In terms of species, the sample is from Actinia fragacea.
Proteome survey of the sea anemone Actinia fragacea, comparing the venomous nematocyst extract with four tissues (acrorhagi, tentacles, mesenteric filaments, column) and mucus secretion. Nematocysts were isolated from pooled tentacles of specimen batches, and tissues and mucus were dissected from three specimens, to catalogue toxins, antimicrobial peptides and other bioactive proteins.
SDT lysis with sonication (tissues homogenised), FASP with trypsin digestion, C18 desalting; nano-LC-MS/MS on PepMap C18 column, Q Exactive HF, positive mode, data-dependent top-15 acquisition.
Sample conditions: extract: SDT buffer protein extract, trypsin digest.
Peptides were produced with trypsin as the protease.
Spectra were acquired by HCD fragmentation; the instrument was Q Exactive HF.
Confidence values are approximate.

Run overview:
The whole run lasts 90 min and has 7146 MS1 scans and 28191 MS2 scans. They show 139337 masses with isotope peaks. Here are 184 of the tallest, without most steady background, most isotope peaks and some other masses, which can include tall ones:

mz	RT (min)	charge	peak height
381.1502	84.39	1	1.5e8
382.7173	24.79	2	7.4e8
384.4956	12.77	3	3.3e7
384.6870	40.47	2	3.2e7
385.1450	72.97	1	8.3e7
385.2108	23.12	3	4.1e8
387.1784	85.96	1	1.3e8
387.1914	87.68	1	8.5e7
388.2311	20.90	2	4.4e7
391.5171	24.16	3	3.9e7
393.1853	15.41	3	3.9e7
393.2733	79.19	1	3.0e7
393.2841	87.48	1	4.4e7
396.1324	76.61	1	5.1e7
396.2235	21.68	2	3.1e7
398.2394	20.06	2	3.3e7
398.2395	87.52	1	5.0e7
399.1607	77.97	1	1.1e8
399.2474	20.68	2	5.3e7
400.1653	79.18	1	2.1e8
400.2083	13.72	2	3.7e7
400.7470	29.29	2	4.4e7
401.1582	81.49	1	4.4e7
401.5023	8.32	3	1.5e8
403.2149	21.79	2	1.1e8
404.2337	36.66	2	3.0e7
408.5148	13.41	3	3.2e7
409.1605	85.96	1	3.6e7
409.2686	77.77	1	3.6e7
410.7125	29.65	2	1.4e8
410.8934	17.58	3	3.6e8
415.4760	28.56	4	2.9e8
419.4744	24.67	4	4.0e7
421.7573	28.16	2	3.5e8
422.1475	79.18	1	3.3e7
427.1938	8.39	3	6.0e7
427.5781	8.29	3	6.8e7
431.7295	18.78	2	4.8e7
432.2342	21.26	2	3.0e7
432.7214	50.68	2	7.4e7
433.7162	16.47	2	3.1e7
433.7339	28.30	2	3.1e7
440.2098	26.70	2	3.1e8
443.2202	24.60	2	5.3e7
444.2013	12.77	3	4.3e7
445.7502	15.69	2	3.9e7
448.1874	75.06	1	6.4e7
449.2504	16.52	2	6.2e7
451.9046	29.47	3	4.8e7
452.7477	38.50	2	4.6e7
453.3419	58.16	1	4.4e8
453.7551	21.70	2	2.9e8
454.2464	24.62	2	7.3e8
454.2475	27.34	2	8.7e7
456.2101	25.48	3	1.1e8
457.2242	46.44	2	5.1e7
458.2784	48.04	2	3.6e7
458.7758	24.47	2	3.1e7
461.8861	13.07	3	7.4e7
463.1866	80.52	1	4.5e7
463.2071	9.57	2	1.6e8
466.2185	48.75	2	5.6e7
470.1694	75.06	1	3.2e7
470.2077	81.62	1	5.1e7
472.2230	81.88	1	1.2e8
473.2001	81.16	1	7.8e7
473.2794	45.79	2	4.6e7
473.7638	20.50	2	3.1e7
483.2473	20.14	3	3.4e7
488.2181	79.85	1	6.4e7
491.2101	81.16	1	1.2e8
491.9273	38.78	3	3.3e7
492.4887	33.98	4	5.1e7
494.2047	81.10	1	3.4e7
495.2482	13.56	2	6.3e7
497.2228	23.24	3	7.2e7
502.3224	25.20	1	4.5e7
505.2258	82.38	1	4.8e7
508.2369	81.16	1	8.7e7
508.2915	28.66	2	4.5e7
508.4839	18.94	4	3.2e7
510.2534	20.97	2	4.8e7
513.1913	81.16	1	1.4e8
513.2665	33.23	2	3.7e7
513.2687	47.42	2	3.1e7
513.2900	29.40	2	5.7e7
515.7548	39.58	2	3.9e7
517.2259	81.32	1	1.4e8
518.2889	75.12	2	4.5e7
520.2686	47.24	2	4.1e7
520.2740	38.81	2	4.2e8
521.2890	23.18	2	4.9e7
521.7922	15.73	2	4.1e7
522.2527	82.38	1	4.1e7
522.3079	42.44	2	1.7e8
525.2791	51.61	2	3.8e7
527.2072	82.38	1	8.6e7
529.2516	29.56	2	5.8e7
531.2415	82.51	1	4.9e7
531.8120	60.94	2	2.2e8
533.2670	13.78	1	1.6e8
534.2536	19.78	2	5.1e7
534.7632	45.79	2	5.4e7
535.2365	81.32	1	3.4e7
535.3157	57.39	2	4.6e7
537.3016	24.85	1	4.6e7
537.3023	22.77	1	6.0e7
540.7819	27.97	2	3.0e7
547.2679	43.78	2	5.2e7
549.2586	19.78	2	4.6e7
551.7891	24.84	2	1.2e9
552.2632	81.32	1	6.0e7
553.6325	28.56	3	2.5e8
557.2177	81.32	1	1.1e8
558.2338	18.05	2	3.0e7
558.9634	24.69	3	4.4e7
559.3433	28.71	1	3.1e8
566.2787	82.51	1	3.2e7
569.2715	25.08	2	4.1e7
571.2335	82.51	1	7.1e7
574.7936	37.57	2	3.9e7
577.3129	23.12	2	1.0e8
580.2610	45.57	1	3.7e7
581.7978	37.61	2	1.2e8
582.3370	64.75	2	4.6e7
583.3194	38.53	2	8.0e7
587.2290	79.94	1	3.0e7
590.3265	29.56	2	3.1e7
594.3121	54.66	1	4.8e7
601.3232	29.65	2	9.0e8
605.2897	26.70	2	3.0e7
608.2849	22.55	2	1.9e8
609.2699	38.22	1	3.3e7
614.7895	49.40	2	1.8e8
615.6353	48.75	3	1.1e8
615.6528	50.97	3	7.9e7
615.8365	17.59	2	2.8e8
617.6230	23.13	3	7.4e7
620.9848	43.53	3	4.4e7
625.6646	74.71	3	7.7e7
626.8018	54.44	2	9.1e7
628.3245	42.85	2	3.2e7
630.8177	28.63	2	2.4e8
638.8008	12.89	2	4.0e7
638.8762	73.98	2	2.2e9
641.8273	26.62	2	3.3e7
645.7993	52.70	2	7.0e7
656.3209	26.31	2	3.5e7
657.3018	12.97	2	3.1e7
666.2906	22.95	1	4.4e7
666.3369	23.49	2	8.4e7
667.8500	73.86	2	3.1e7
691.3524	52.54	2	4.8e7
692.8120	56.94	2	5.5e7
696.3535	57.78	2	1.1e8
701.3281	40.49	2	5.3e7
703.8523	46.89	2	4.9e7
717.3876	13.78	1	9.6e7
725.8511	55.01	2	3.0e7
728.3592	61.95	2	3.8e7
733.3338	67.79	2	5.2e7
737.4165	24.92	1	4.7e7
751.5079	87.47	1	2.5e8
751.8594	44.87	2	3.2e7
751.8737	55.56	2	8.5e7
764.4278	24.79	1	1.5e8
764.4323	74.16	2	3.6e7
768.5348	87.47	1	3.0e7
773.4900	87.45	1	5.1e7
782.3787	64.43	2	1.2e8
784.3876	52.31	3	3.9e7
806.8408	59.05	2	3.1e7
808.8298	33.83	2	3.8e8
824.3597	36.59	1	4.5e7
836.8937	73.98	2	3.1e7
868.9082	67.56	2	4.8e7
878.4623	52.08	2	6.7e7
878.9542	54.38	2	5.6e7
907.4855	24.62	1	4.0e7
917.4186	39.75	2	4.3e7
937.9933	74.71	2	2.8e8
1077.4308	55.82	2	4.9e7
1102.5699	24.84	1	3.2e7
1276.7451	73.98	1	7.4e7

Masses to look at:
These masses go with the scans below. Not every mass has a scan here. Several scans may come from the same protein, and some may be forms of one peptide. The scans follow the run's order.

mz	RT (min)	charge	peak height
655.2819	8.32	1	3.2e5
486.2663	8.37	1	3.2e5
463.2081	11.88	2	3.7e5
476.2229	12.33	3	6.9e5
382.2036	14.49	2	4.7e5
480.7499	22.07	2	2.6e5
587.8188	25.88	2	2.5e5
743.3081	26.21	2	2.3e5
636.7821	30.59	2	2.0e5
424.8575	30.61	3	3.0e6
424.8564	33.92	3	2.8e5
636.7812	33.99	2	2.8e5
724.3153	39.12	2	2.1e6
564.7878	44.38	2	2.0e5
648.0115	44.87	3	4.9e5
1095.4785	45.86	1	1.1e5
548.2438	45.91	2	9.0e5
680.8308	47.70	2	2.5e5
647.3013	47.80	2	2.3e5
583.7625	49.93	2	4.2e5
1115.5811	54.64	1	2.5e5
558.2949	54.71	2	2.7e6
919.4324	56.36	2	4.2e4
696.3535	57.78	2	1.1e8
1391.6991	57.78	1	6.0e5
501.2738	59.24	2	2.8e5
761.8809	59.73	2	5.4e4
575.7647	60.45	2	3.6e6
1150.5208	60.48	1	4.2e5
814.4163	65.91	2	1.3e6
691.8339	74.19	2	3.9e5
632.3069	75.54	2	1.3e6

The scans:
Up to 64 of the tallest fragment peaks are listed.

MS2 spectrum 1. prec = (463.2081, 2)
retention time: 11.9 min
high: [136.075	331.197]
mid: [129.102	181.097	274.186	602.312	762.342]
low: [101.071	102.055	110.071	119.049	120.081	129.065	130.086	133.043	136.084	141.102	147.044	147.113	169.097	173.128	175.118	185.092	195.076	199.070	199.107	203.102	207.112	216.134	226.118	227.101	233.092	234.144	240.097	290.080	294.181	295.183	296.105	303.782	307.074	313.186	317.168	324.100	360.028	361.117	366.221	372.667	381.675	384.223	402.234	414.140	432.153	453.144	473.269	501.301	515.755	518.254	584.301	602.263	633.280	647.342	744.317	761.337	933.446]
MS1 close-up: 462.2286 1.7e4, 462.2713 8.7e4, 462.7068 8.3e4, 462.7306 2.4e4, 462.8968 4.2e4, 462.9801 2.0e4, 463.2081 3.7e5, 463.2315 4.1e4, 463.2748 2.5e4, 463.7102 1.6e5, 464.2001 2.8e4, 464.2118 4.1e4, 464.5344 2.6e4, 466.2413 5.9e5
Sequence: YC[Carbamidomethyl]EAAPSK
Estimated probability: 99%
Other contenders: none close
Ion assignments: {"102.055": "imm E", "129.102": "y1-H2O", "130.086": "y1-NH3", "133.043": "imm C(cam)", "136.075": "imm Y", "141.102": "internal-AP-CO", "147.113": "y1", "169.097": "internal-AP", "185.092": "internal-PS", "216.134": "y2-H2O", "234.144": "y2", "290.080": "internal-C[Carbamidomethyl]E", "296.105": "a2", "313.186": "y3-H2O", "324.100": "b2", "331.197": "y3", "361.117": "internal-C[Carbamidomethyl]EA", "372.667": "y7-H2O^2", "381.675": "y7^2", "384.223": "y4-H2O", "402.234": "y4", "432.153": "internal-C[Carbamidomethyl]EAA", "453.144": "b3", "473.269": "y5", "584.301": "y6-H2O", "602.312": "y6", "762.342": "y7"}

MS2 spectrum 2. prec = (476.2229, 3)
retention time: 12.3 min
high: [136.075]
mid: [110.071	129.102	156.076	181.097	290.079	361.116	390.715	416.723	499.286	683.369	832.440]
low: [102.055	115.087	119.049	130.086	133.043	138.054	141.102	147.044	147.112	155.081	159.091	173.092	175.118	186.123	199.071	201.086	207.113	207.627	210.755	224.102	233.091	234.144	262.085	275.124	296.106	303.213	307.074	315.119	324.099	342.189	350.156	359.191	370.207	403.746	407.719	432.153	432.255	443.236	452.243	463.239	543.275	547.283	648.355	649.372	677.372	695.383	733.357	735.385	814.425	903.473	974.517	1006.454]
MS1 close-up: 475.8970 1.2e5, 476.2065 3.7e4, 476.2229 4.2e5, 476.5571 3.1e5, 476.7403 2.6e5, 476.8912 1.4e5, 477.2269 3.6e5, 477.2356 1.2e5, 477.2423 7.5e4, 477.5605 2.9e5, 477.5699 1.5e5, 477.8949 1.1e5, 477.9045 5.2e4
Against scan 1, this peptide measures about 501.25 Da heavier. The peaks in common include scan 1's b2. Moved by the same mass: that scan's y1 to 648.355 (y5 here), y2 to 735.385 (y6 here), y3 to 832.440 (y7 here), y4 to 903.473 (y8 here), y5 to 974.517 (y9 here).
Sequence: YC[Carbamidomethyl]EAAPSK[Carbamidomethyl]LGHH
Estimated probability: 90%
Other contenders: none close
Ion assignments: {"102.055": "imm E", "110.071": "imm H", "133.043": "imm C(cam)", "136.075": "imm Y", "156.076": "y1", "173.092": "internal-EA-CO", "201.086": "internal-EA", "262.085": "internal-C[Carbamidomethyl]E-CO", "275.124": "y2-H2O", "290.079": "internal-C[Carbamidomethyl]E", "296.106": "a2", "324.099": "b2", "350.156": "y3", "359.191": "y6-H2O^2", "361.116": "internal-C[Carbamidomethyl]EA", "370.207": "internal-PSK[Carbamidomethyl]", "407.719": "y7-H2O^2", "416.723": "y7^2", "432.153": "internal-C[Carbamidomethyl]EAA", "443.236": "y8-H2O^2", "452.243": "y8^2", "463.239": "y4", "543.275": "y10-H2O^2", "648.355": "y5", "677.372": "internal-PSK[Carbamidomethyl]LGH", "735.385": "y6", "814.425": "y7-H2O", "832.440": "y7", "903.473": "y8", "974.517": "y9"}

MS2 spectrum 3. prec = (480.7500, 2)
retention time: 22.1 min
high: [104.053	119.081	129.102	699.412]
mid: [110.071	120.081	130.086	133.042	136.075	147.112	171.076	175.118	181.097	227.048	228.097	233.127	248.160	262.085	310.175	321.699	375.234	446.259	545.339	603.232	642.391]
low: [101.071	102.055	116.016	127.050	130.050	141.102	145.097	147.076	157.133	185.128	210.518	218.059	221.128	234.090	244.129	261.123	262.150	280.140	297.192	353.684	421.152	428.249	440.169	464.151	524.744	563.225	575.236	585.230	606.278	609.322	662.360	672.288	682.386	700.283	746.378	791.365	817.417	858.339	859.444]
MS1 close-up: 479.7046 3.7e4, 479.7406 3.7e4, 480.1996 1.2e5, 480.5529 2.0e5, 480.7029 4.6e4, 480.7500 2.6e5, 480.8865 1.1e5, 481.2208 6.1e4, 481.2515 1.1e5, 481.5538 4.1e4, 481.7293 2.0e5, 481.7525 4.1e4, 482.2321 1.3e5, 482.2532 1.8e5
Sequence: TC[Carbamidomethyl]GPGIISR
Estimated probability: 99%
Other contenders: none close
Ion assignments: {"133.042": "imm C(cam)", "175.118": "y1", "234.090": "a2", "262.085": "b2", "262.150": "y2", "321.699": "y6^2", "375.234": "y3", "545.339": "y5", "642.391": "y6", "682.386": "y7-NH3", "699.412": "y7", "859.444": "y8"}
Another precursor seems to contribute: MPYC[Carbamidomethyl]AAHYPTTK, charge 3, m/z 480.55; its peaks: y1 147.112, y2 248.160, y4 446.259, y5 609.322, y6 746.378, y7 817.417

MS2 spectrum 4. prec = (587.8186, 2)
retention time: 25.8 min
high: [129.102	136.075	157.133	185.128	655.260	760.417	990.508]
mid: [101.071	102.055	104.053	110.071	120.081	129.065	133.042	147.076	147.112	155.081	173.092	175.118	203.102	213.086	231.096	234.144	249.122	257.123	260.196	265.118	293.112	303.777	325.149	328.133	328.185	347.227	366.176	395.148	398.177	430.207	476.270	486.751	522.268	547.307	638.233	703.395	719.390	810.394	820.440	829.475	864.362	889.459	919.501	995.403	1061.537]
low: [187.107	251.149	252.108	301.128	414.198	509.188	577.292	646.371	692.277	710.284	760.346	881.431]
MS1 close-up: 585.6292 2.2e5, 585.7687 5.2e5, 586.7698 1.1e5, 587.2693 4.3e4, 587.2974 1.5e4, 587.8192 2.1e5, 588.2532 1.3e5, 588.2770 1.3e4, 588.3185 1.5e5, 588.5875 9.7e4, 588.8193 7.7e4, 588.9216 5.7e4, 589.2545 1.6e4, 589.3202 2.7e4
Sequence: IATEGGVAEISK
Estimated probability: 99%
Other contenders: none close
Ion assignments: {"102.055": "imm E", "129.102": "y1-H2O", "147.112": "y1", "157.133": "a2", "185.128": "b2", "234.144": "y2", "347.227": "y3", "476.270": "y4", "486.751": "y10-H2O^2", "522.268": "y11-H2O^2", "547.307": "y5", "646.371": "y6", "703.395": "y7", "760.417": "y8", "810.394": "b9-H2O", "889.459": "y9", "990.508": "y10", "1061.537": "y11"}
Another precursor seems to contribute: AGQVTAVSLDSK, charge 2, m/z 588.32; its peaks: b2 129.065, b3 257.123, y7 719.390, y8 820.440, y9 919.501

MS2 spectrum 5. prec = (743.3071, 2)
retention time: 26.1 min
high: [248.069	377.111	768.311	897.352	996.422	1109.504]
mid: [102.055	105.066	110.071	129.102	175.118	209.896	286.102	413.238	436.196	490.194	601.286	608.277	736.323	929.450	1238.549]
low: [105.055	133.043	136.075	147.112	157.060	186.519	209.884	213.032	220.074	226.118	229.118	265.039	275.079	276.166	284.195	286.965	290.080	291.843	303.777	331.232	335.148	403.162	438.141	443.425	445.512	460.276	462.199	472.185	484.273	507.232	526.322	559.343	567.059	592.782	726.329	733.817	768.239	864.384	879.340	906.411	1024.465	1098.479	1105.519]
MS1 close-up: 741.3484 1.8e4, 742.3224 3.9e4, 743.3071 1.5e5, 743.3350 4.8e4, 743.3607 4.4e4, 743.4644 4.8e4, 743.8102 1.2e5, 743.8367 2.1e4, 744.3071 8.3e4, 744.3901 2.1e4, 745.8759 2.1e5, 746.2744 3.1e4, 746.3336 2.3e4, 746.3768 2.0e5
Sequence: SC[Carbamidomethyl]ELVEC[Carbamidomethyl]TATC[Carbamidomethyl]R
Estimated probability: 99%
Other contenders: none close
Ion assignments: {"102.055": "imm E", "133.043": "imm C(cam)", "175.118": "y1", "220.074": "a2", "229.118": "internal-VE", "248.069": "b2", "290.080": "internal-C[Carbamidomethyl]E", "335.148": "y2", "377.111": "b3", "403.162": "internal-C[Carbamidomethyl]EL", "436.196": "y3", "462.199": "a4", "472.185": "b4-H2O", "490.194": "b4", "507.232": "y4", "608.277": "y5", "768.311": "y6", "879.340": "y7-H2O", "897.352": "y7", "996.422": "y8", "1109.504": "y9", "1238.549": "y10"}

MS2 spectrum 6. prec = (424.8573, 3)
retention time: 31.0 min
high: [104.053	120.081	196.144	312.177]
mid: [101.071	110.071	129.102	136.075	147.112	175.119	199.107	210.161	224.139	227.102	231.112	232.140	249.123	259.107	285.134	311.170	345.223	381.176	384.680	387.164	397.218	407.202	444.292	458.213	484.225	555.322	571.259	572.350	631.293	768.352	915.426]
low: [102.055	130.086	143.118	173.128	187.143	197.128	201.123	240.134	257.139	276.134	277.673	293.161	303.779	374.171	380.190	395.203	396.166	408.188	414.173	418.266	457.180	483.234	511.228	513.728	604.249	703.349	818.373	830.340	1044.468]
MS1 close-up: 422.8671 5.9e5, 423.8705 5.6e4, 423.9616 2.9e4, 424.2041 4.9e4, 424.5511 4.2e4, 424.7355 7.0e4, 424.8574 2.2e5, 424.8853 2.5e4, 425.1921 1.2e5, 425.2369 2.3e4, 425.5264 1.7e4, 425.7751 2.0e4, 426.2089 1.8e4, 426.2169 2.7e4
Sequence: MPEFHFGDHR
Estimated probability: 99%
Other contenders: none close
Ion assignments: {"102.055": "imm E", "104.053": "imm M", "110.071": "imm H", "120.081": "imm F", "175.119": "y1", "199.107": "internal-PE-CO", "227.102": "internal-PE", "257.139": "internal-FH-CO", "285.134": "internal-FH", "312.177": "y2", "374.171": "internal-PEF", "381.176": "y9^3", "384.680": "y6^2", "396.166": "internal-EFH-H2O", "414.173": "internal-EFH", "457.180": "internal-HFGD", "458.213": "y7^2", "484.225": "y4", "511.228": "internal-PEFH", "513.728": "y8-H2O^2", "571.259": "y9^2", "631.293": "y5", "768.352": "y6", "915.426": "y7", "1044.468": "y8"}

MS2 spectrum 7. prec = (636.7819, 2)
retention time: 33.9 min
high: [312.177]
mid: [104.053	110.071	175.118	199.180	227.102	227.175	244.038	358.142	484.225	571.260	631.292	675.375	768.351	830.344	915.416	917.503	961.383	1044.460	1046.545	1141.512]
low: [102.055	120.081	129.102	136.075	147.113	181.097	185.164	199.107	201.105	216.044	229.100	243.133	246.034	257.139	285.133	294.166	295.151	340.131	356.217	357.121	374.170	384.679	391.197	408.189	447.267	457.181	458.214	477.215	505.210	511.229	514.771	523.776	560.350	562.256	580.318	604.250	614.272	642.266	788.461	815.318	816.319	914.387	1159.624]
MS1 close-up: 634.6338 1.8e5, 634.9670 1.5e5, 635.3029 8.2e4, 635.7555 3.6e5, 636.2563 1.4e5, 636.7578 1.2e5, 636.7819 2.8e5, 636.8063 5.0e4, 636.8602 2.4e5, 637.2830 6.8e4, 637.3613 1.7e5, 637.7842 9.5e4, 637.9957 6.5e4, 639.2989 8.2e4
The same neutral mass as scan 6, in a different charge state, but 3 min later. Recurring here: that scan's y4, y5, y6, y6^2, y7, y7^2, y8 and y9^2.
Sequence: MPEFHFGDHR
Estimated probability: 99%
Other contenders: none close
Ion assignments: {"102.055": "imm E", "104.053": "imm M", "110.071": "imm H", "120.081": "imm F", "175.118": "y1", "199.107": "internal-PE-CO", "201.105": "a2", "227.102": "internal-PE", "229.100": "b2", "257.139": "internal-FH-CO", "285.133": "internal-FH", "294.166": "y2-H2O", "295.151": "y2-NH3", "312.177": "y2", "340.131": "b3-H2O", "358.142": "b3", "374.170": "internal-PEF", "384.679": "y6^2", "457.181": "internal-HFGD", "458.214": "y7^2", "477.215": "a4", "484.225": "y4", "505.210": "b4", "511.229": "internal-PEFH", "562.256": "y9-H2O^2", "571.260": "y9^2", "614.272": "y5-NH3", "631.292": "y5", "642.266": "b5", "768.351": "y6", "915.416": "y7", "961.383": "b8", "1044.460": "y8", "1141.512": "y9"}

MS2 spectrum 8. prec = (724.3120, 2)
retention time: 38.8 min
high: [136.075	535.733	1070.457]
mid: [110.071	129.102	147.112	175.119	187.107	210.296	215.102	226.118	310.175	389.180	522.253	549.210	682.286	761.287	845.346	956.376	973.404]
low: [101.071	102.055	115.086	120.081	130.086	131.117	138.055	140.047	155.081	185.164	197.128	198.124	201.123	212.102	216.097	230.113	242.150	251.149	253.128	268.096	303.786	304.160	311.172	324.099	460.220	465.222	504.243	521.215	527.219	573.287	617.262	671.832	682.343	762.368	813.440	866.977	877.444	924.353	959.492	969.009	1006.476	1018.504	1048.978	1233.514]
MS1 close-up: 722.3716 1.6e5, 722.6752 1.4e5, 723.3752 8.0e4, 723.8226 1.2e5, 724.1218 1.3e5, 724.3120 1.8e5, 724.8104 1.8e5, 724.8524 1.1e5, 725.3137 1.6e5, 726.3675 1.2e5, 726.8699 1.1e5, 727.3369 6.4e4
Sequence: DVYPQYC[Carbamidomethyl]PDYK
Estimated probability: 99%
Other contenders: none close
Ion assignments: {"101.071": "imm Q", "129.102": "y1-H2O", "130.086": "y1-NH3", "136.075": "imm Y", "147.112": "y1", "187.107": "a2", "198.124": "internal-PQ-CO", "215.102": "b2", "226.118": "internal-PQ", "310.175": "y2", "324.099": "internal-YC[Carbamidomethyl]", "389.180": "internal-YPQ", "504.243": "y4-H2O", "522.253": "y4", "527.219": "y8-NH3^2", "535.733": "y8^2", "549.210": "internal-PQYC[Carbamidomethyl]", "617.262": "y9^2", "682.286": "y5", "761.287": "internal-PQYC[Carbamidomethyl]PD", "845.346": "y6", "956.376": "y7-NH3", "973.404": "y7", "1070.457": "y8", "1233.514": "y9"}

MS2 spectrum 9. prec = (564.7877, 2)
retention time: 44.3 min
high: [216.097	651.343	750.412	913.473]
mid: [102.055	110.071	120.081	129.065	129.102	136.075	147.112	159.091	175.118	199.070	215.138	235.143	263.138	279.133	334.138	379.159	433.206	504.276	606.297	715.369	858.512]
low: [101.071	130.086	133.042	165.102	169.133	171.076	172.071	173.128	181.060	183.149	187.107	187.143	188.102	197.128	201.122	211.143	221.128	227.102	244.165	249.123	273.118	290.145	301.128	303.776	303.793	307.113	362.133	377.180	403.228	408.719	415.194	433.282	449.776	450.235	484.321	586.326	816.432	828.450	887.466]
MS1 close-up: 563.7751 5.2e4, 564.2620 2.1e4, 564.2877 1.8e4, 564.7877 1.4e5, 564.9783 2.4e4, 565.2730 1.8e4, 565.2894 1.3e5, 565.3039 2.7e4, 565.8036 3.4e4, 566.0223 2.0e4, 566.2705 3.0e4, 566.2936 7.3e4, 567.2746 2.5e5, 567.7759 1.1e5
Sequence: TNYVFTIDR
Estimated probability: 99%
Other contenders: none close
Ion assignments: {"120.081": "imm F", "136.075": "imm Y", "175.118": "y1", "187.143": "internal-TI-CO", "188.102": "a2", "197.128": "internal-TI-H2O", "199.070": "b2-NH3", "215.138": "internal-TI", "216.097": "b2", "221.128": "internal-FT-CO", "235.143": "internal-YV-CO", "249.123": "internal-FT", "263.138": "internal-YV", "273.118": "y2-NH3", "290.145": "y2", "362.133": "b3-NH3", "377.180": "internal-NYV", "379.159": "b3", "403.228": "y3", "504.276": "y4", "651.343": "y5", "750.412": "y6", "913.473": "y7"}

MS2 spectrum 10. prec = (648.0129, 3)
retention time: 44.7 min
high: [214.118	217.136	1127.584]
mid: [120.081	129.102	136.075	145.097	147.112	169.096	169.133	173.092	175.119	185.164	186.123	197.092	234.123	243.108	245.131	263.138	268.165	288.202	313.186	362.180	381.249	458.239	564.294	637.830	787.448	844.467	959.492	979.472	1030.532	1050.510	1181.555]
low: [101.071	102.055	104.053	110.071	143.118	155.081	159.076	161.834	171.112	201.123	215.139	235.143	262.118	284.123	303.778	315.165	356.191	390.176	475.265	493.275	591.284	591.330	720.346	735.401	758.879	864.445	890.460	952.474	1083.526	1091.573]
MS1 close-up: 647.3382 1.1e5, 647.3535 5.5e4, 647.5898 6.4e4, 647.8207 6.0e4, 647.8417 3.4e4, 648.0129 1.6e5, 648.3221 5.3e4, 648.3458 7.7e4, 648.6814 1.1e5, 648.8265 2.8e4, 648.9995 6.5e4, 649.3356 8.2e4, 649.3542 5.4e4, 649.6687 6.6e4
Sequence: VNVIGANFPANGPVM[Oxidation]QR[Methyl]K
Estimated probability: 30%
Other contenders: none of these (prob. 70%)
Ion assignments: {"101.071": "imm Q", "104.053": "imm M", "120.081": "imm F", "129.102": "y1-H2O", "147.112": "y1", "186.123": "a2", "197.092": "b2-NH3", "214.118": "b2", "313.186": "b3", "356.191": "internal-IGAN", "564.294": "y10^2", "637.830": "y11^2", "758.879": "y14^2", "959.492": "y8", "1030.532": "y9", "1127.584": "y10"}

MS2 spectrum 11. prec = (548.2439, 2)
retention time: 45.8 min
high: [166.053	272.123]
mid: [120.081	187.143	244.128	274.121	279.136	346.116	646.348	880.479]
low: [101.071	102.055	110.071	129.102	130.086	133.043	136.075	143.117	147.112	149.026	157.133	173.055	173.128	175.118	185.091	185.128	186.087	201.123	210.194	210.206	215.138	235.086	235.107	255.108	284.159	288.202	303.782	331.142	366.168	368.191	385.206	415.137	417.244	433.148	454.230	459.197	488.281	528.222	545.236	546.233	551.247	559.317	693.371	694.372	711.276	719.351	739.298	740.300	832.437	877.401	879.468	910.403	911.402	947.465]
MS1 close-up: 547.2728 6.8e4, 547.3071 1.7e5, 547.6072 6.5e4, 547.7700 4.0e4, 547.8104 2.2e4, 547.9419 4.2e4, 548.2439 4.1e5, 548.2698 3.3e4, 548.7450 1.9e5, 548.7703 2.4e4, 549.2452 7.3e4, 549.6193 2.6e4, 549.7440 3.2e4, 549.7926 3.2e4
Sequence: DGVLC[Carbamidomethyl]GQSLM[Oxidation]
Estimated probability: 99%
Other contenders: none close
Ion assignments: {"101.071": "imm Q", "102.055": "y1-CH4SO", "133.043": "imm C(cam)", "166.053": "y1", "173.055": "b2", "173.128": "internal-SL-CO", "186.087": "internal-GQ", "201.123": "internal-SL", "215.138": "y2-CH4SO", "244.128": "a3", "272.123": "b3", "274.121": "internal-LC[Carbamidomethyl]", "279.136": "y2", "331.142": "internal-LC[Carbamidomethyl]G", "346.116": "internal-C[Carbamidomethyl]GQ", "366.168": "y3", "385.206": "b4", "433.148": "internal-C[Carbamidomethyl]GQS", "459.197": "internal-LC[Carbamidomethyl]GQ", "545.236": "b5", "551.247": "y5", "711.276": "y6"}

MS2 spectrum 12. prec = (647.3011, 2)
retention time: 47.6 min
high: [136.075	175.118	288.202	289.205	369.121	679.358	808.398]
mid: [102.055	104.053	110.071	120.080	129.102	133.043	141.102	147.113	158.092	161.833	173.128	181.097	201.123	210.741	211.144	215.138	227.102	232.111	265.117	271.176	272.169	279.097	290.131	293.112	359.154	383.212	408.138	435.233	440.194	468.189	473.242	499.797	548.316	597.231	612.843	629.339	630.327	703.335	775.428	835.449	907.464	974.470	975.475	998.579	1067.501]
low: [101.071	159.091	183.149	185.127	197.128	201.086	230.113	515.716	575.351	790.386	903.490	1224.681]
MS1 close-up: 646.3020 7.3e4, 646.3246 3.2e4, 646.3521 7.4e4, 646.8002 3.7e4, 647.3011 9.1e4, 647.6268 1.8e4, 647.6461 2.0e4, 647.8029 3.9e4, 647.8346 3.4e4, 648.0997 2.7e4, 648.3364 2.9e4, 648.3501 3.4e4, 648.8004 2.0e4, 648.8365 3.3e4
Sequence: EPC[Carbamidomethyl]VEMLYPR
Estimated probability: 99%
Other contenders: none close
Ion assignments: {"102.055": "a1", "104.053": "imm M", "133.043": "imm C(cam)", "136.075": "imm Y", "158.092": "y1-NH3", "175.118": "y1", "227.102": "b2", "272.169": "y2", "369.121": "b3-H2O", "435.233": "y3", "468.189": "b4-H2O", "473.242": "internal-VEML", "548.316": "y4", "597.231": "b5-H2O", "679.358": "y5", "790.386": "y6-H2O", "808.398": "y6", "907.464": "y7", "1067.501": "y8"}

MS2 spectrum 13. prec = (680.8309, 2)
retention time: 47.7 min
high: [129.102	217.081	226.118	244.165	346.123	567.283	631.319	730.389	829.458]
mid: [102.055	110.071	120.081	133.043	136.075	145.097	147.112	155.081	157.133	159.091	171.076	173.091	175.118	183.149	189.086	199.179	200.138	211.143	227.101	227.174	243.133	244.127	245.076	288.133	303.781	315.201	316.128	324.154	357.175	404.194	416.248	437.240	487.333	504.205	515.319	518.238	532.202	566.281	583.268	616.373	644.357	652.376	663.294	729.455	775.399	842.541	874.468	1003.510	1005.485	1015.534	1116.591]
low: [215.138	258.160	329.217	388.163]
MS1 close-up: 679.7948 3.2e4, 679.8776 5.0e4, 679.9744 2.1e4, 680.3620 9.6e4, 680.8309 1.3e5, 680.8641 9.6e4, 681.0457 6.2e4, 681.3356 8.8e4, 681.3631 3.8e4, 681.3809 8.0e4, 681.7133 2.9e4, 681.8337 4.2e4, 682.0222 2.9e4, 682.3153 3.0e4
Sequence: TDEWVVLNC[Carbamidomethyl]PK
Estimated probability: 99%
Other contenders: none close
Ion assignments: {"102.055": "imm E", "129.102": "y1-H2O", "133.043": "imm C(cam)", "147.112": "y1", "159.091": "imm W", "189.086": "a2", "217.081": "b2", "244.165": "y2", "346.123": "b3", "388.163": "internal-LNC[Carbamidomethyl]", "404.194": "y3", "504.205": "a4", "518.238": "y4", "532.202": "b4", "631.319": "y5", "730.389": "y6", "829.458": "y7", "1015.534": "y8"}

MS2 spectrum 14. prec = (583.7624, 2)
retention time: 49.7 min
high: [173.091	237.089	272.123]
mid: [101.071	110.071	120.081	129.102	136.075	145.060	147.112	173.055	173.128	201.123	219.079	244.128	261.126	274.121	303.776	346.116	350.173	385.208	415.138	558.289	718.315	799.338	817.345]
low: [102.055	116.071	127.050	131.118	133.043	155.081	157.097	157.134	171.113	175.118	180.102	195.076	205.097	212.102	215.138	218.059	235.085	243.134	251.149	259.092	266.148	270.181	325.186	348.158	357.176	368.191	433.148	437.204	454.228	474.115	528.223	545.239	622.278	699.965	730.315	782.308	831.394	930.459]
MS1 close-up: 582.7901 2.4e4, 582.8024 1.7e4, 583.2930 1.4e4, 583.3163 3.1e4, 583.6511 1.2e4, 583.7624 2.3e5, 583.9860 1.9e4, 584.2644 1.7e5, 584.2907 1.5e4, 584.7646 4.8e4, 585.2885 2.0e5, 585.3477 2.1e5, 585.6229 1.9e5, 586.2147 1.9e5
Against scan 11, the neutral mass is about 71.04 Da heavier. The peaks in common include scan 11's b2, b3, b4 and b5. Moved by the same mass: that scan's y1 to 237.089 (y2 here), y2 to 350.173 (y3 here), y3 to 437.204 (y4 here), y5 to 622.278 (y6 here), y6 to 782.308 (y7 here).
Sequence: DGVLC[Carbamidomethyl]GQSLM[Oxidation]A
Estimated probability: 99%
Other contenders: none close
Ion assignments: {"101.071": "imm Q", "129.102": "internal-GV-CO", "133.043": "imm C(cam)", "145.060": "a2", "157.097": "internal-GV", "173.055": "b2", "173.091": "y2-CH4SO", "173.128": "internal-SL-CO", "201.123": "internal-SL", "218.059": "internal-C[Carbamidomethyl]G", "219.079": "y2-H2O", "237.089": "y2", "244.128": "a3", "261.126": "internal-LM[Oxidation]", "270.181": "internal-GVL", "272.123": "b3", "274.121": "internal-LC[Carbamidomethyl]", "346.116": "internal-C[Carbamidomethyl]GQ", "348.158": "internal-SLM[Oxidation]", "350.173": "y3", "385.208": "b4", "433.148": "internal-C[Carbamidomethyl]GQS", "437.204": "y4", "545.239": "b5", "558.289": "y6-CH4SO", "622.278": "y6", "718.315": "y7-CH4SO", "730.315": "b7", "782.308": "y7", "799.338": "b8-H2O", "817.345": "b8", "831.394": "y8-CH4SO"}

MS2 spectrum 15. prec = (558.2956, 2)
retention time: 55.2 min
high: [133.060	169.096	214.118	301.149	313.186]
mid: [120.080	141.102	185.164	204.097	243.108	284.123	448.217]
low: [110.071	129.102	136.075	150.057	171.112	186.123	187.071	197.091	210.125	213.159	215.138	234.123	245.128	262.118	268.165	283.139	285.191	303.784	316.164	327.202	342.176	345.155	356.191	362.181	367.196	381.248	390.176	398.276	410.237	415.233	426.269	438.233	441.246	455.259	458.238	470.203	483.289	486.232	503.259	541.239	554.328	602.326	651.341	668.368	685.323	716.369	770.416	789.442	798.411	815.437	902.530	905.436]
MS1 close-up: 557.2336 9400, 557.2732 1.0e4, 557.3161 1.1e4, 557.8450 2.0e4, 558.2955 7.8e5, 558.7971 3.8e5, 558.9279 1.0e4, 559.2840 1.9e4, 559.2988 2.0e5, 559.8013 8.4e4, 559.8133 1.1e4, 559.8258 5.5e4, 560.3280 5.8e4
Sequence: VNVIGANFPAN
Estimated probability: 99%
Other contenders: none close
Ion assignments: {"120.080": "imm F", "133.060": "y1", "141.102": "internal-PA-CO", "169.096": "internal-PA", "171.112": "internal-IG", "185.164": "internal-VI-CO", "186.123": "a2", "187.071": "y2-NH3", "197.091": "b2-NH3", "204.097": "y2", "213.159": "internal-VI", "214.118": "b2", "234.123": "internal-NF-CO", "243.108": "internal-GAN", "245.128": "internal-FP", "262.118": "internal-NF", "283.139": "y3-H2O", "284.123": "y3-NH3", "285.191": "a3", "301.149": "y3", "313.186": "b3", "316.164": "internal-FPA", "327.202": "internal-NVI", "356.191": "internal-IGAN", "390.176": "internal-GANF", "398.276": "a4", "426.269": "b4", "448.217": "y4", "483.289": "b5", "554.328": "b6", "651.341": "b7-NH3", "668.368": "b7", "798.411": "b8-NH3", "815.437": "b8"}

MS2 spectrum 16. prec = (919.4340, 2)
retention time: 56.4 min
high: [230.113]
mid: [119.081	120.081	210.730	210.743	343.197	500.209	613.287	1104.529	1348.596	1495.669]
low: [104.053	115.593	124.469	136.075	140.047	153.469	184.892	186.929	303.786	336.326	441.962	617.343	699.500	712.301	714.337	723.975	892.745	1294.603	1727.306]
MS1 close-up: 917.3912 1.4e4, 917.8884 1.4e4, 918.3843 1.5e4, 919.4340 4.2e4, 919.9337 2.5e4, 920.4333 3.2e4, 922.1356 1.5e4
Sequence: TQIFEDGGYLTIHQDT
Estimated probability: 90%
Other contenders: none close
Ion assignments: {"120.081": "imm F", "136.075": "imm Y", "230.113": "b2", "343.197": "b3", "500.209": "y4", "613.287": "y5", "714.337": "y6", "1104.529": "y10", "1348.596": "y12", "1495.669": "y13"}

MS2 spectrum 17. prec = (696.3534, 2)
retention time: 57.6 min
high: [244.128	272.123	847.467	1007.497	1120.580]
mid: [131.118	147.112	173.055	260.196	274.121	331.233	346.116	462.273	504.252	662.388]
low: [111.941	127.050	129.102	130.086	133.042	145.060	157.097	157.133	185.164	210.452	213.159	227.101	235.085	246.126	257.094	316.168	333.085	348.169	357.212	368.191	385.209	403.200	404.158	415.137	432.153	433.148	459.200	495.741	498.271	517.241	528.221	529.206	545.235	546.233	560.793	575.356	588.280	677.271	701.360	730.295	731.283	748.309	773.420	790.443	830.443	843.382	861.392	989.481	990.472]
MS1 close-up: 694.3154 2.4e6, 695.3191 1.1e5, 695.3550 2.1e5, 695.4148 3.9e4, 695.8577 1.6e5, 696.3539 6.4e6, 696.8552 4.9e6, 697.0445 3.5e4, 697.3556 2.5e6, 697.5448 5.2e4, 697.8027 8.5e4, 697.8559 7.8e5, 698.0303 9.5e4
Relative to scan 14, the neutral mass is about 225.18 Da heavier. Shared peaks include scan 14's b2, b3, b4 and b5. Moved by the same mass: that scan's y2 to 462.273 (y4 here), y3 to 575.356 (y5 here), y4 to 662.388 (y6 here), y6 to 847.467 (y8 here), y7 to 1007.497 (y9 here).
Sequence: DGVLC[Carbamidomethyl]GQSLMALK
Estimated probability: 99%
Other contenders: none close
Ion assignments: {"129.102": "y1-H2O", "130.086": "y1-NH3", "133.042": "imm C(cam)", "145.060": "a2", "147.112": "y1", "157.097": "internal-GV", "173.055": "b2", "185.164": "internal-VL-CO", "213.159": "internal-VL", "244.128": "a3", "246.126": "internal-LC[Carbamidomethyl]-CO", "260.196": "y2", "272.123": "b3", "274.121": "internal-LC[Carbamidomethyl]", "316.168": "internal-LMA", "331.233": "y3", "346.116": "internal-C[Carbamidomethyl]GQ", "357.212": "a4", "385.209": "b4", "403.200": "internal-SLMA", "433.148": "internal-C[Carbamidomethyl]GQS", "459.200": "internal-LC[Carbamidomethyl]GQ", "462.273": "y4", "495.741": "y9-NH3^2", "504.252": "y9^2", "517.241": "a5", "545.235": "b5", "560.793": "y10^2", "575.356": "y5", "662.388": "y6", "773.420": "y7-NH3", "790.443": "y7", "830.443": "y8-NH3", "847.467": "y8", "989.481": "y9-H2O", "990.472": "y9-NH3", "1007.497": "y9", "1120.580": "y10"}

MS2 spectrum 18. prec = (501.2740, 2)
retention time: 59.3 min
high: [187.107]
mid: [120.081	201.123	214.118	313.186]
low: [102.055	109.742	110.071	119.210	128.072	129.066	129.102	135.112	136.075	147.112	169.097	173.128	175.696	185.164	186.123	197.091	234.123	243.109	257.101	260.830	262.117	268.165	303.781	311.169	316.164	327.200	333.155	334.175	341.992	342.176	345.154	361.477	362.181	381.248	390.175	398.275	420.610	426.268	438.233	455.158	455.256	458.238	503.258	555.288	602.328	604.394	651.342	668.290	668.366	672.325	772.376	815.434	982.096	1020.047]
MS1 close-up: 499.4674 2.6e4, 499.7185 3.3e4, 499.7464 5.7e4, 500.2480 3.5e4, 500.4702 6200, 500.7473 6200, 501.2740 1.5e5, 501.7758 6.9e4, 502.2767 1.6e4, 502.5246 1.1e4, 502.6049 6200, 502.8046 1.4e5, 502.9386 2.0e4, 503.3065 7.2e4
Against scan 15, this peptide measures about 114.04 Da lighter. The peaks in common include that scan's b2, b3, b4, b7 and b8. Shifted by that mass: scan 15's y3 to 187.107 (y2 here), y4 to 334.175 (y3 here).
Sequence: VNVIGANFPA
Estimated probability: 98%
Other contenders: none close
Ion assignments: {"120.081": "imm F", "129.066": "internal-GA", "169.097": "y2-H2O", "186.123": "a2", "187.107": "y2", "197.091": "b2-NH3", "214.118": "b2", "234.123": "internal-NF-CO", "243.109": "internal-GAN", "262.117": "internal-NF", "313.186": "b3", "316.164": "y3-H2O", "327.200": "internal-NVI", "333.155": "internal-ANF", "334.175": "y3", "390.175": "internal-GANF", "398.275": "a4", "426.268": "b4", "651.342": "b7-NH3", "668.366": "b7", "672.325": "y7-NH3", "815.434": "b8"}

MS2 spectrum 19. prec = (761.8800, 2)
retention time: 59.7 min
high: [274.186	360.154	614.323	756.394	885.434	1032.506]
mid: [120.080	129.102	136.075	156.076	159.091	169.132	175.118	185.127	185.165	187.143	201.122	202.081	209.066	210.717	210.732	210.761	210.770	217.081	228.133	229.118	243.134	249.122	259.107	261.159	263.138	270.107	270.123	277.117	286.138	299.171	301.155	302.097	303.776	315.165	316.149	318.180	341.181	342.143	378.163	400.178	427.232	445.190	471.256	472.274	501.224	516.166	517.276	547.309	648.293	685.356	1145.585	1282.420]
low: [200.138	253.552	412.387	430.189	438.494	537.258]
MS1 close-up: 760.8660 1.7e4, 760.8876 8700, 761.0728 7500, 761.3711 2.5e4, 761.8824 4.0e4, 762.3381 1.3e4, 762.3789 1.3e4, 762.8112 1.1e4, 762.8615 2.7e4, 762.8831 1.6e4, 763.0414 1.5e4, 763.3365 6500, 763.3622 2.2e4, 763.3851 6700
Sequence: EFTIFEAAPQDVR
Estimated probability: 99%
Other contenders: none close
Ion assignments: {"120.080": "imm F", "175.118": "y1", "249.122": "a2", "259.107": "b2-H2O", "261.159": "internal-IF", "274.186": "y2", "277.117": "b2", "360.154": "b3-H2O", "378.163": "b3", "517.276": "y4", "614.323": "y5", "685.356": "y6", "756.394": "y7", "885.434": "y8", "1032.506": "y9", "1145.585": "y10"}

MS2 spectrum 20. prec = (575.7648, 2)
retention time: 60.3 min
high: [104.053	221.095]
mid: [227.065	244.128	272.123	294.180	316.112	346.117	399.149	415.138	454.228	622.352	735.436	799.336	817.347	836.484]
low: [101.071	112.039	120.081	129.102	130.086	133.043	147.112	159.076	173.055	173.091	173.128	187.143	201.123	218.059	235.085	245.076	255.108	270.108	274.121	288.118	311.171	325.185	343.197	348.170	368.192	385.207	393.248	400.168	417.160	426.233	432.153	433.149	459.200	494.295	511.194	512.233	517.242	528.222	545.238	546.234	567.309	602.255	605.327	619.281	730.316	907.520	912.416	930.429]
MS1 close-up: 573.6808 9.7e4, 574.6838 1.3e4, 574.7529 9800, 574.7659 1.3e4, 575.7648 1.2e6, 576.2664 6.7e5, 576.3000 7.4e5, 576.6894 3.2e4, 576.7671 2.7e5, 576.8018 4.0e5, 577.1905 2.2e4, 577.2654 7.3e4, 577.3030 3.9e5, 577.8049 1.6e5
Against scan 14, the neutral mass is about 16.00 Da lighter. The peaks in common include that scan's b2, b3, b4, b5, b7 and b8. Moved by the same mass: scan 14's y2 to 221.095.
Sequence: DGVLC[Carbamidomethyl]GQSLMA
Estimated probability: 99%
Other contenders: none close
Ion assignments: {"101.071": "imm Q", "104.053": "imm M", "133.043": "imm C(cam)", "173.055": "b2", "173.128": "internal-SL-CO", "201.123": "internal-SL", "218.059": "internal-C[Carbamidomethyl]G", "221.095": "y2", "244.128": "a3", "272.123": "b3", "274.121": "internal-LC[Carbamidomethyl]", "346.117": "internal-C[Carbamidomethyl]GQ", "385.207": "b4", "433.149": "internal-C[Carbamidomethyl]GQS", "459.200": "internal-LC[Carbamidomethyl]GQ", "517.242": "a5", "545.238": "b5", "602.255": "b6", "730.316": "b7", "799.336": "b8-H2O", "817.347": "b8", "912.416": "b9-H2O", "930.429": "b9"}

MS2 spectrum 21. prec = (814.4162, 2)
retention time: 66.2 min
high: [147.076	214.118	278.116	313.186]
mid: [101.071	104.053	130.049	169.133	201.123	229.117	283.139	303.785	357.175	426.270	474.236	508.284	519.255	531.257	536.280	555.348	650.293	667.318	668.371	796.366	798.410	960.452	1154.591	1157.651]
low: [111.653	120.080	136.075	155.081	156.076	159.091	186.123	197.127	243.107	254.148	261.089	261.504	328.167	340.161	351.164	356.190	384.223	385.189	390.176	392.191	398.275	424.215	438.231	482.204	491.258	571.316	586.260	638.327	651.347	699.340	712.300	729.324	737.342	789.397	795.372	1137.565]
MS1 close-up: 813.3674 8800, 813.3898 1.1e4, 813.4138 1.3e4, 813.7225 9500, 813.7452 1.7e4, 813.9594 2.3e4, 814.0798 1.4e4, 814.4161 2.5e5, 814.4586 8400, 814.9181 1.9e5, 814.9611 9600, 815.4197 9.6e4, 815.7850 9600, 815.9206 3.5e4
Compared with scan 15, the neutral mass is about 512.24 Da heavier. The peaks in common include that scan's b2, b3, b4 and b7. Moved by the same mass: that scan's y4 to 960.452 (y9 here).
Sequence: VNVIGANFPANGPVMQ
Estimated probability: 99%
Other contenders: none close
Ion assignments: {"101.071": "imm Q", "104.053": "imm M", "120.080": "imm F", "130.049": "y1-NH3", "147.076": "y1", "155.081": "internal-GP", "169.133": "internal-PV-CO", "186.123": "a2", "197.127": "internal-PV", "214.118": "b2", "243.107": "internal-GAN", "254.148": "internal-GPV", "261.089": "y2-NH3", "278.116": "y2", "283.139": "internal-PAN", "313.186": "b3", "328.167": "internal-PVM", "340.161": "internal-PANG", "356.190": "internal-IGAN", "384.223": "internal-NVIG", "385.189": "internal-GPVM", "390.176": "internal-GANF", "398.275": "a4", "426.270": "b4", "474.236": "y4", "531.257": "y5", "536.280": "internal-PANGPV", "651.347": "b7-NH3", "668.371": "b7", "796.366": "y8-NH3", "798.410": "b8-NH3", "960.452": "y9", "1137.565": "b12-NH3", "1154.591": "b12"}

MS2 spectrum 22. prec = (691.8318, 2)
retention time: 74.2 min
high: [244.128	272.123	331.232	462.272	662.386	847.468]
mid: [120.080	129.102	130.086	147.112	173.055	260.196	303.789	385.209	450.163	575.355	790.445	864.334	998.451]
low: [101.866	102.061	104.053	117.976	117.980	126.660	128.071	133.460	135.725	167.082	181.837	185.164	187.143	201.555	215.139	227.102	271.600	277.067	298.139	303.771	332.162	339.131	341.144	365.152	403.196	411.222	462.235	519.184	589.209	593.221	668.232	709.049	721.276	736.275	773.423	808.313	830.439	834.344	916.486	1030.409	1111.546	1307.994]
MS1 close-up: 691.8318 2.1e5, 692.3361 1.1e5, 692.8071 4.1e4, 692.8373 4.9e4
Against scan 17, the neutral mass is about 9.04 Da lighter. The peaks in common include scan 17's y1, y2, y3, y4, y5, y6, y7 and y8. Moved by the same mass: scan 17's y9 to 998.451, y10 to 1111.546.
Sequence: DGVLC[Trioxidation]GQSLMALK
Estimated probability: 90%
Other contenders: none close
Ion assignments: {"104.053": "imm M", "129.102": "y1-H2O", "130.086": "y1-NH3", "147.112": "y1", "173.055": "b2", "244.128": "a3", "260.196": "y2", "272.123": "b3", "331.232": "y3", "332.162": "internal-SLM", "385.209": "b4", "450.163": "internal-LC[Trioxidation]GQ", "462.272": "y4", "575.355": "y5", "593.221": "b6", "662.386": "y6", "721.276": "b7", "773.423": "y7-NH3", "790.445": "y7", "808.313": "b8", "830.439": "y8-NH3", "847.468": "y8", "998.451": "y9", "1111.546": "y10"}

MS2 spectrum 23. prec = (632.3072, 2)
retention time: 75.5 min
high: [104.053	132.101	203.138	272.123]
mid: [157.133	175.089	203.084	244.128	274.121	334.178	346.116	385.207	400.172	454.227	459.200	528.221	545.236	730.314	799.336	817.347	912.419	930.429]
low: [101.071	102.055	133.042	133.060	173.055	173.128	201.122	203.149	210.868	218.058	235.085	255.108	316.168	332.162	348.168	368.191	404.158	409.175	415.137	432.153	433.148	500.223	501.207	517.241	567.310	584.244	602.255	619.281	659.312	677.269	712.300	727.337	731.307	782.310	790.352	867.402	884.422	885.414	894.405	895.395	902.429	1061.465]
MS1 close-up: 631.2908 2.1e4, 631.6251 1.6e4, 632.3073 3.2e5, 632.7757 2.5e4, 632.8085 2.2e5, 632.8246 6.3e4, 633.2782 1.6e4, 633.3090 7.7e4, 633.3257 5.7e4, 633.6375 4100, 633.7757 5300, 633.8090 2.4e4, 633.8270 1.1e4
Compared with scan 20, the neutral mass is about 113.08 Da heavier. Recurring here: that scan's b2, b3, b4, b5, b6, b7, b8 and b9. Shifted by that mass: scan 20's y2 to 334.178 (y3 here).
Sequence: DGVLC[Carbamidomethyl]GQSLMAL
Estimated probability: 99%
Other contenders: none close
Ion assignments: {"101.071": "imm Q", "104.053": "imm M", "132.101": "y1", "133.042": "imm C(cam)", "173.055": "b2", "173.128": "internal-SL-CO", "175.089": "internal-MA-CO", "201.122": "internal-SL", "203.084": "internal-MA", "203.138": "y2", "218.058": "internal-C[Carbamidomethyl]G", "244.128": "a3", "272.123": "b3", "274.121": "internal-LC[Carbamidomethyl]", "316.168": "y3-H2O", "332.162": "internal-SLM", "334.178": "y3", "346.116": "internal-C[Carbamidomethyl]GQ", "385.207": "b4", "433.148": "internal-C[Carbamidomethyl]GQS", "459.200": "internal-LC[Carbamidomethyl]GQ", "517.241": "a5", "545.236": "b5", "584.244": "b6-H2O", "602.255": "b6", "712.300": "b7-H2O", "730.314": "b7", "799.336": "b8-H2O", "817.347": "b8", "902.429": "a9", "912.419": "b9-H2O", "930.429": "b9", "1061.465": "b10"}

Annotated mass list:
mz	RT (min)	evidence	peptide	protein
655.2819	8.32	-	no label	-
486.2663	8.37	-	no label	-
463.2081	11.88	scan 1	YC[Carbamidomethyl]EAAPSK	GFP-like non-fluorescent chromoprotein FP595 (A0A6P8H3W9)
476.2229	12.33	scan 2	YC[Carbamidomethyl]EAAPSK[Carbamidomethyl]LGHH	GFP-like non-fluorescent chromoprotein FP595 (A0A6P8H3W9)
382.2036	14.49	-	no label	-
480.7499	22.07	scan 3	TC[Carbamidomethyl]GPGIISR	Uncharacterized protein LOC116293538 isoform X1 (A0A6P8HKE0)
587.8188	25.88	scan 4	IATEGGVAEISK	Uncharacterized protein LOC116293538 isoform X1 (A0A6P8HKE0)
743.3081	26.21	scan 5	SC[Carbamidomethyl]ELVEC[Carbamidomethyl]TATC[Carbamidomethyl]R	Uncharacterized protein LOC116293538 isoform X1 (A0A6P8HKE0)
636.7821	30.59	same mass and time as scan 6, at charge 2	MPEFHFGDHR	GFP-like non-fluorescent chromoprotein FP595 (A0A6P8H3W9)
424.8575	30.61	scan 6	MPEFHFGDHR	GFP-like non-fluorescent chromoprotein FP595 (A0A6P8H3W9)
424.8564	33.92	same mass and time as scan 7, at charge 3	MPEFHFGDHR	GFP-like non-fluorescent chromoprotein FP595 (A0A6P8H3W9)
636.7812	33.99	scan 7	MPEFHFGDHR	GFP-like non-fluorescent chromoprotein FP595 (A0A6P8H3W9)
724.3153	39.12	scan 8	DVYPQYC[Carbamidomethyl]PDYK	Metalloendopeptidase (A0A6P8HBG8)
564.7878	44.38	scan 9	TNYVFTIDR	Uncharacterized protein LOC116293538 isoform X1 (A0A6P8HKE0)
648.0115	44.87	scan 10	VNVIGANFPANGPVM[Oxidation]QR[Methyl]K (only a guess)	GFP-like non-fluorescent chromoprotein FP595 (A0A6P8H3W9), if the peptide is right
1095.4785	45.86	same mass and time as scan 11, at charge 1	DGVLC[Carbamidomethyl]GQSLM[Oxidation]	GFP-like non-fluorescent chromoprotein FP595 (A0A6P8H3W9)
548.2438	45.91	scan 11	DGVLC[Carbamidomethyl]GQSLM[Oxidation]	GFP-like non-fluorescent chromoprotein FP595 (A0A6P8H3W9)
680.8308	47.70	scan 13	TDEWVVLNC[Carbamidomethyl]PK	Uncharacterized protein LOC116293538 isoform X1 (A0A6P8HKE0)
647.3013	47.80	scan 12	EPC[Carbamidomethyl]VEMLYPR	GFP-like non-fluorescent chromoprotein FP595 (A0A6P8H3W9)
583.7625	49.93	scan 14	DGVLC[Carbamidomethyl]GQSLM[Oxidation]A	GFP-like non-fluorescent chromoprotein FP595 (A0A6P8H3W9)
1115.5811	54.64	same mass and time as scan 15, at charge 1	VNVIGANFPAN	GFP-like non-fluorescent chromoprotein FP595 (A0A6P8H3W9)
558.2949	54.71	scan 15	VNVIGANFPAN	GFP-like non-fluorescent chromoprotein FP595 (A0A6P8H3W9)
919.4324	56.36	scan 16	TQIFEDGGYLTIHQDT	GFP-like non-fluorescent chromoprotein FP595 (A0A6P8H3W9)
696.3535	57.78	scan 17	DGVLC[Carbamidomethyl]GQSLMALK	GFP-like non-fluorescent chromoprotein FP595 (A0A6P8H3W9)
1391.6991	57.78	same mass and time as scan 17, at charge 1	DGVLC[Carbamidomethyl]GQSLMALK	GFP-like non-fluorescent chromoprotein FP595 (A0A6P8H3W9)
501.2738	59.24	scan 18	VNVIGANFPA	GFP-like non-fluorescent chromoprotein FP595 (A0A6P8H3W9)
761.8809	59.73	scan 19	EFTIFEAAPQDVR	Serine/threonine-protein phosphatase (A0A6P8HBC2)
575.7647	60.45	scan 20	DGVLC[Carbamidomethyl]GQSLMA	GFP-like non-fluorescent chromoprotein FP595 (A0A6P8H3W9)
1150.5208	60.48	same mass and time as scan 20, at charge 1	DGVLC[Carbamidomethyl]GQSLMA	GFP-like non-fluorescent chromoprotein FP595 (A0A6P8H3W9)
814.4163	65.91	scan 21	VNVIGANFPANGPVMQ	GFP-like non-fluorescent chromoprotein FP595 (A0A6P8H3W9)
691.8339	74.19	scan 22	DGVLC[Trioxidation]GQSLMALK	GFP-like non-fluorescent chromoprotein FP595 (A0A6P8H3W9)
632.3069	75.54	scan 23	DGVLC[Carbamidomethyl]GQSLMAL	GFP-like non-fluorescent chromoprotein FP595 (A0A6P8H3W9)

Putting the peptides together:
- Scans 1, 2, 6, 7, 11, 12, 14, 15, 16, 17, 18, 20, 21, 22 and 23: 12 peptides of GFP-like non-fluorescent chromoprotein FP595 (LOC116287602, A0A6P8H3W9, Actinia tenebrosa). These scans cover residues 93-108, 119-134, 141-163, 189-198 and 220-231 of its 231 residues. Scan 10 may belong here too.
- Scans 3, 4, 5, 9 and 13: 5 peptides of Uncharacterized protein LOC116293538 isoform X1 (LOC116293538, A0A6P8HKE0, Actinia tenebrosa). These scans cover residues 39-49, 559-570, 1083-1091, 1589-1600 and 2787-2795 of its 4574 residues.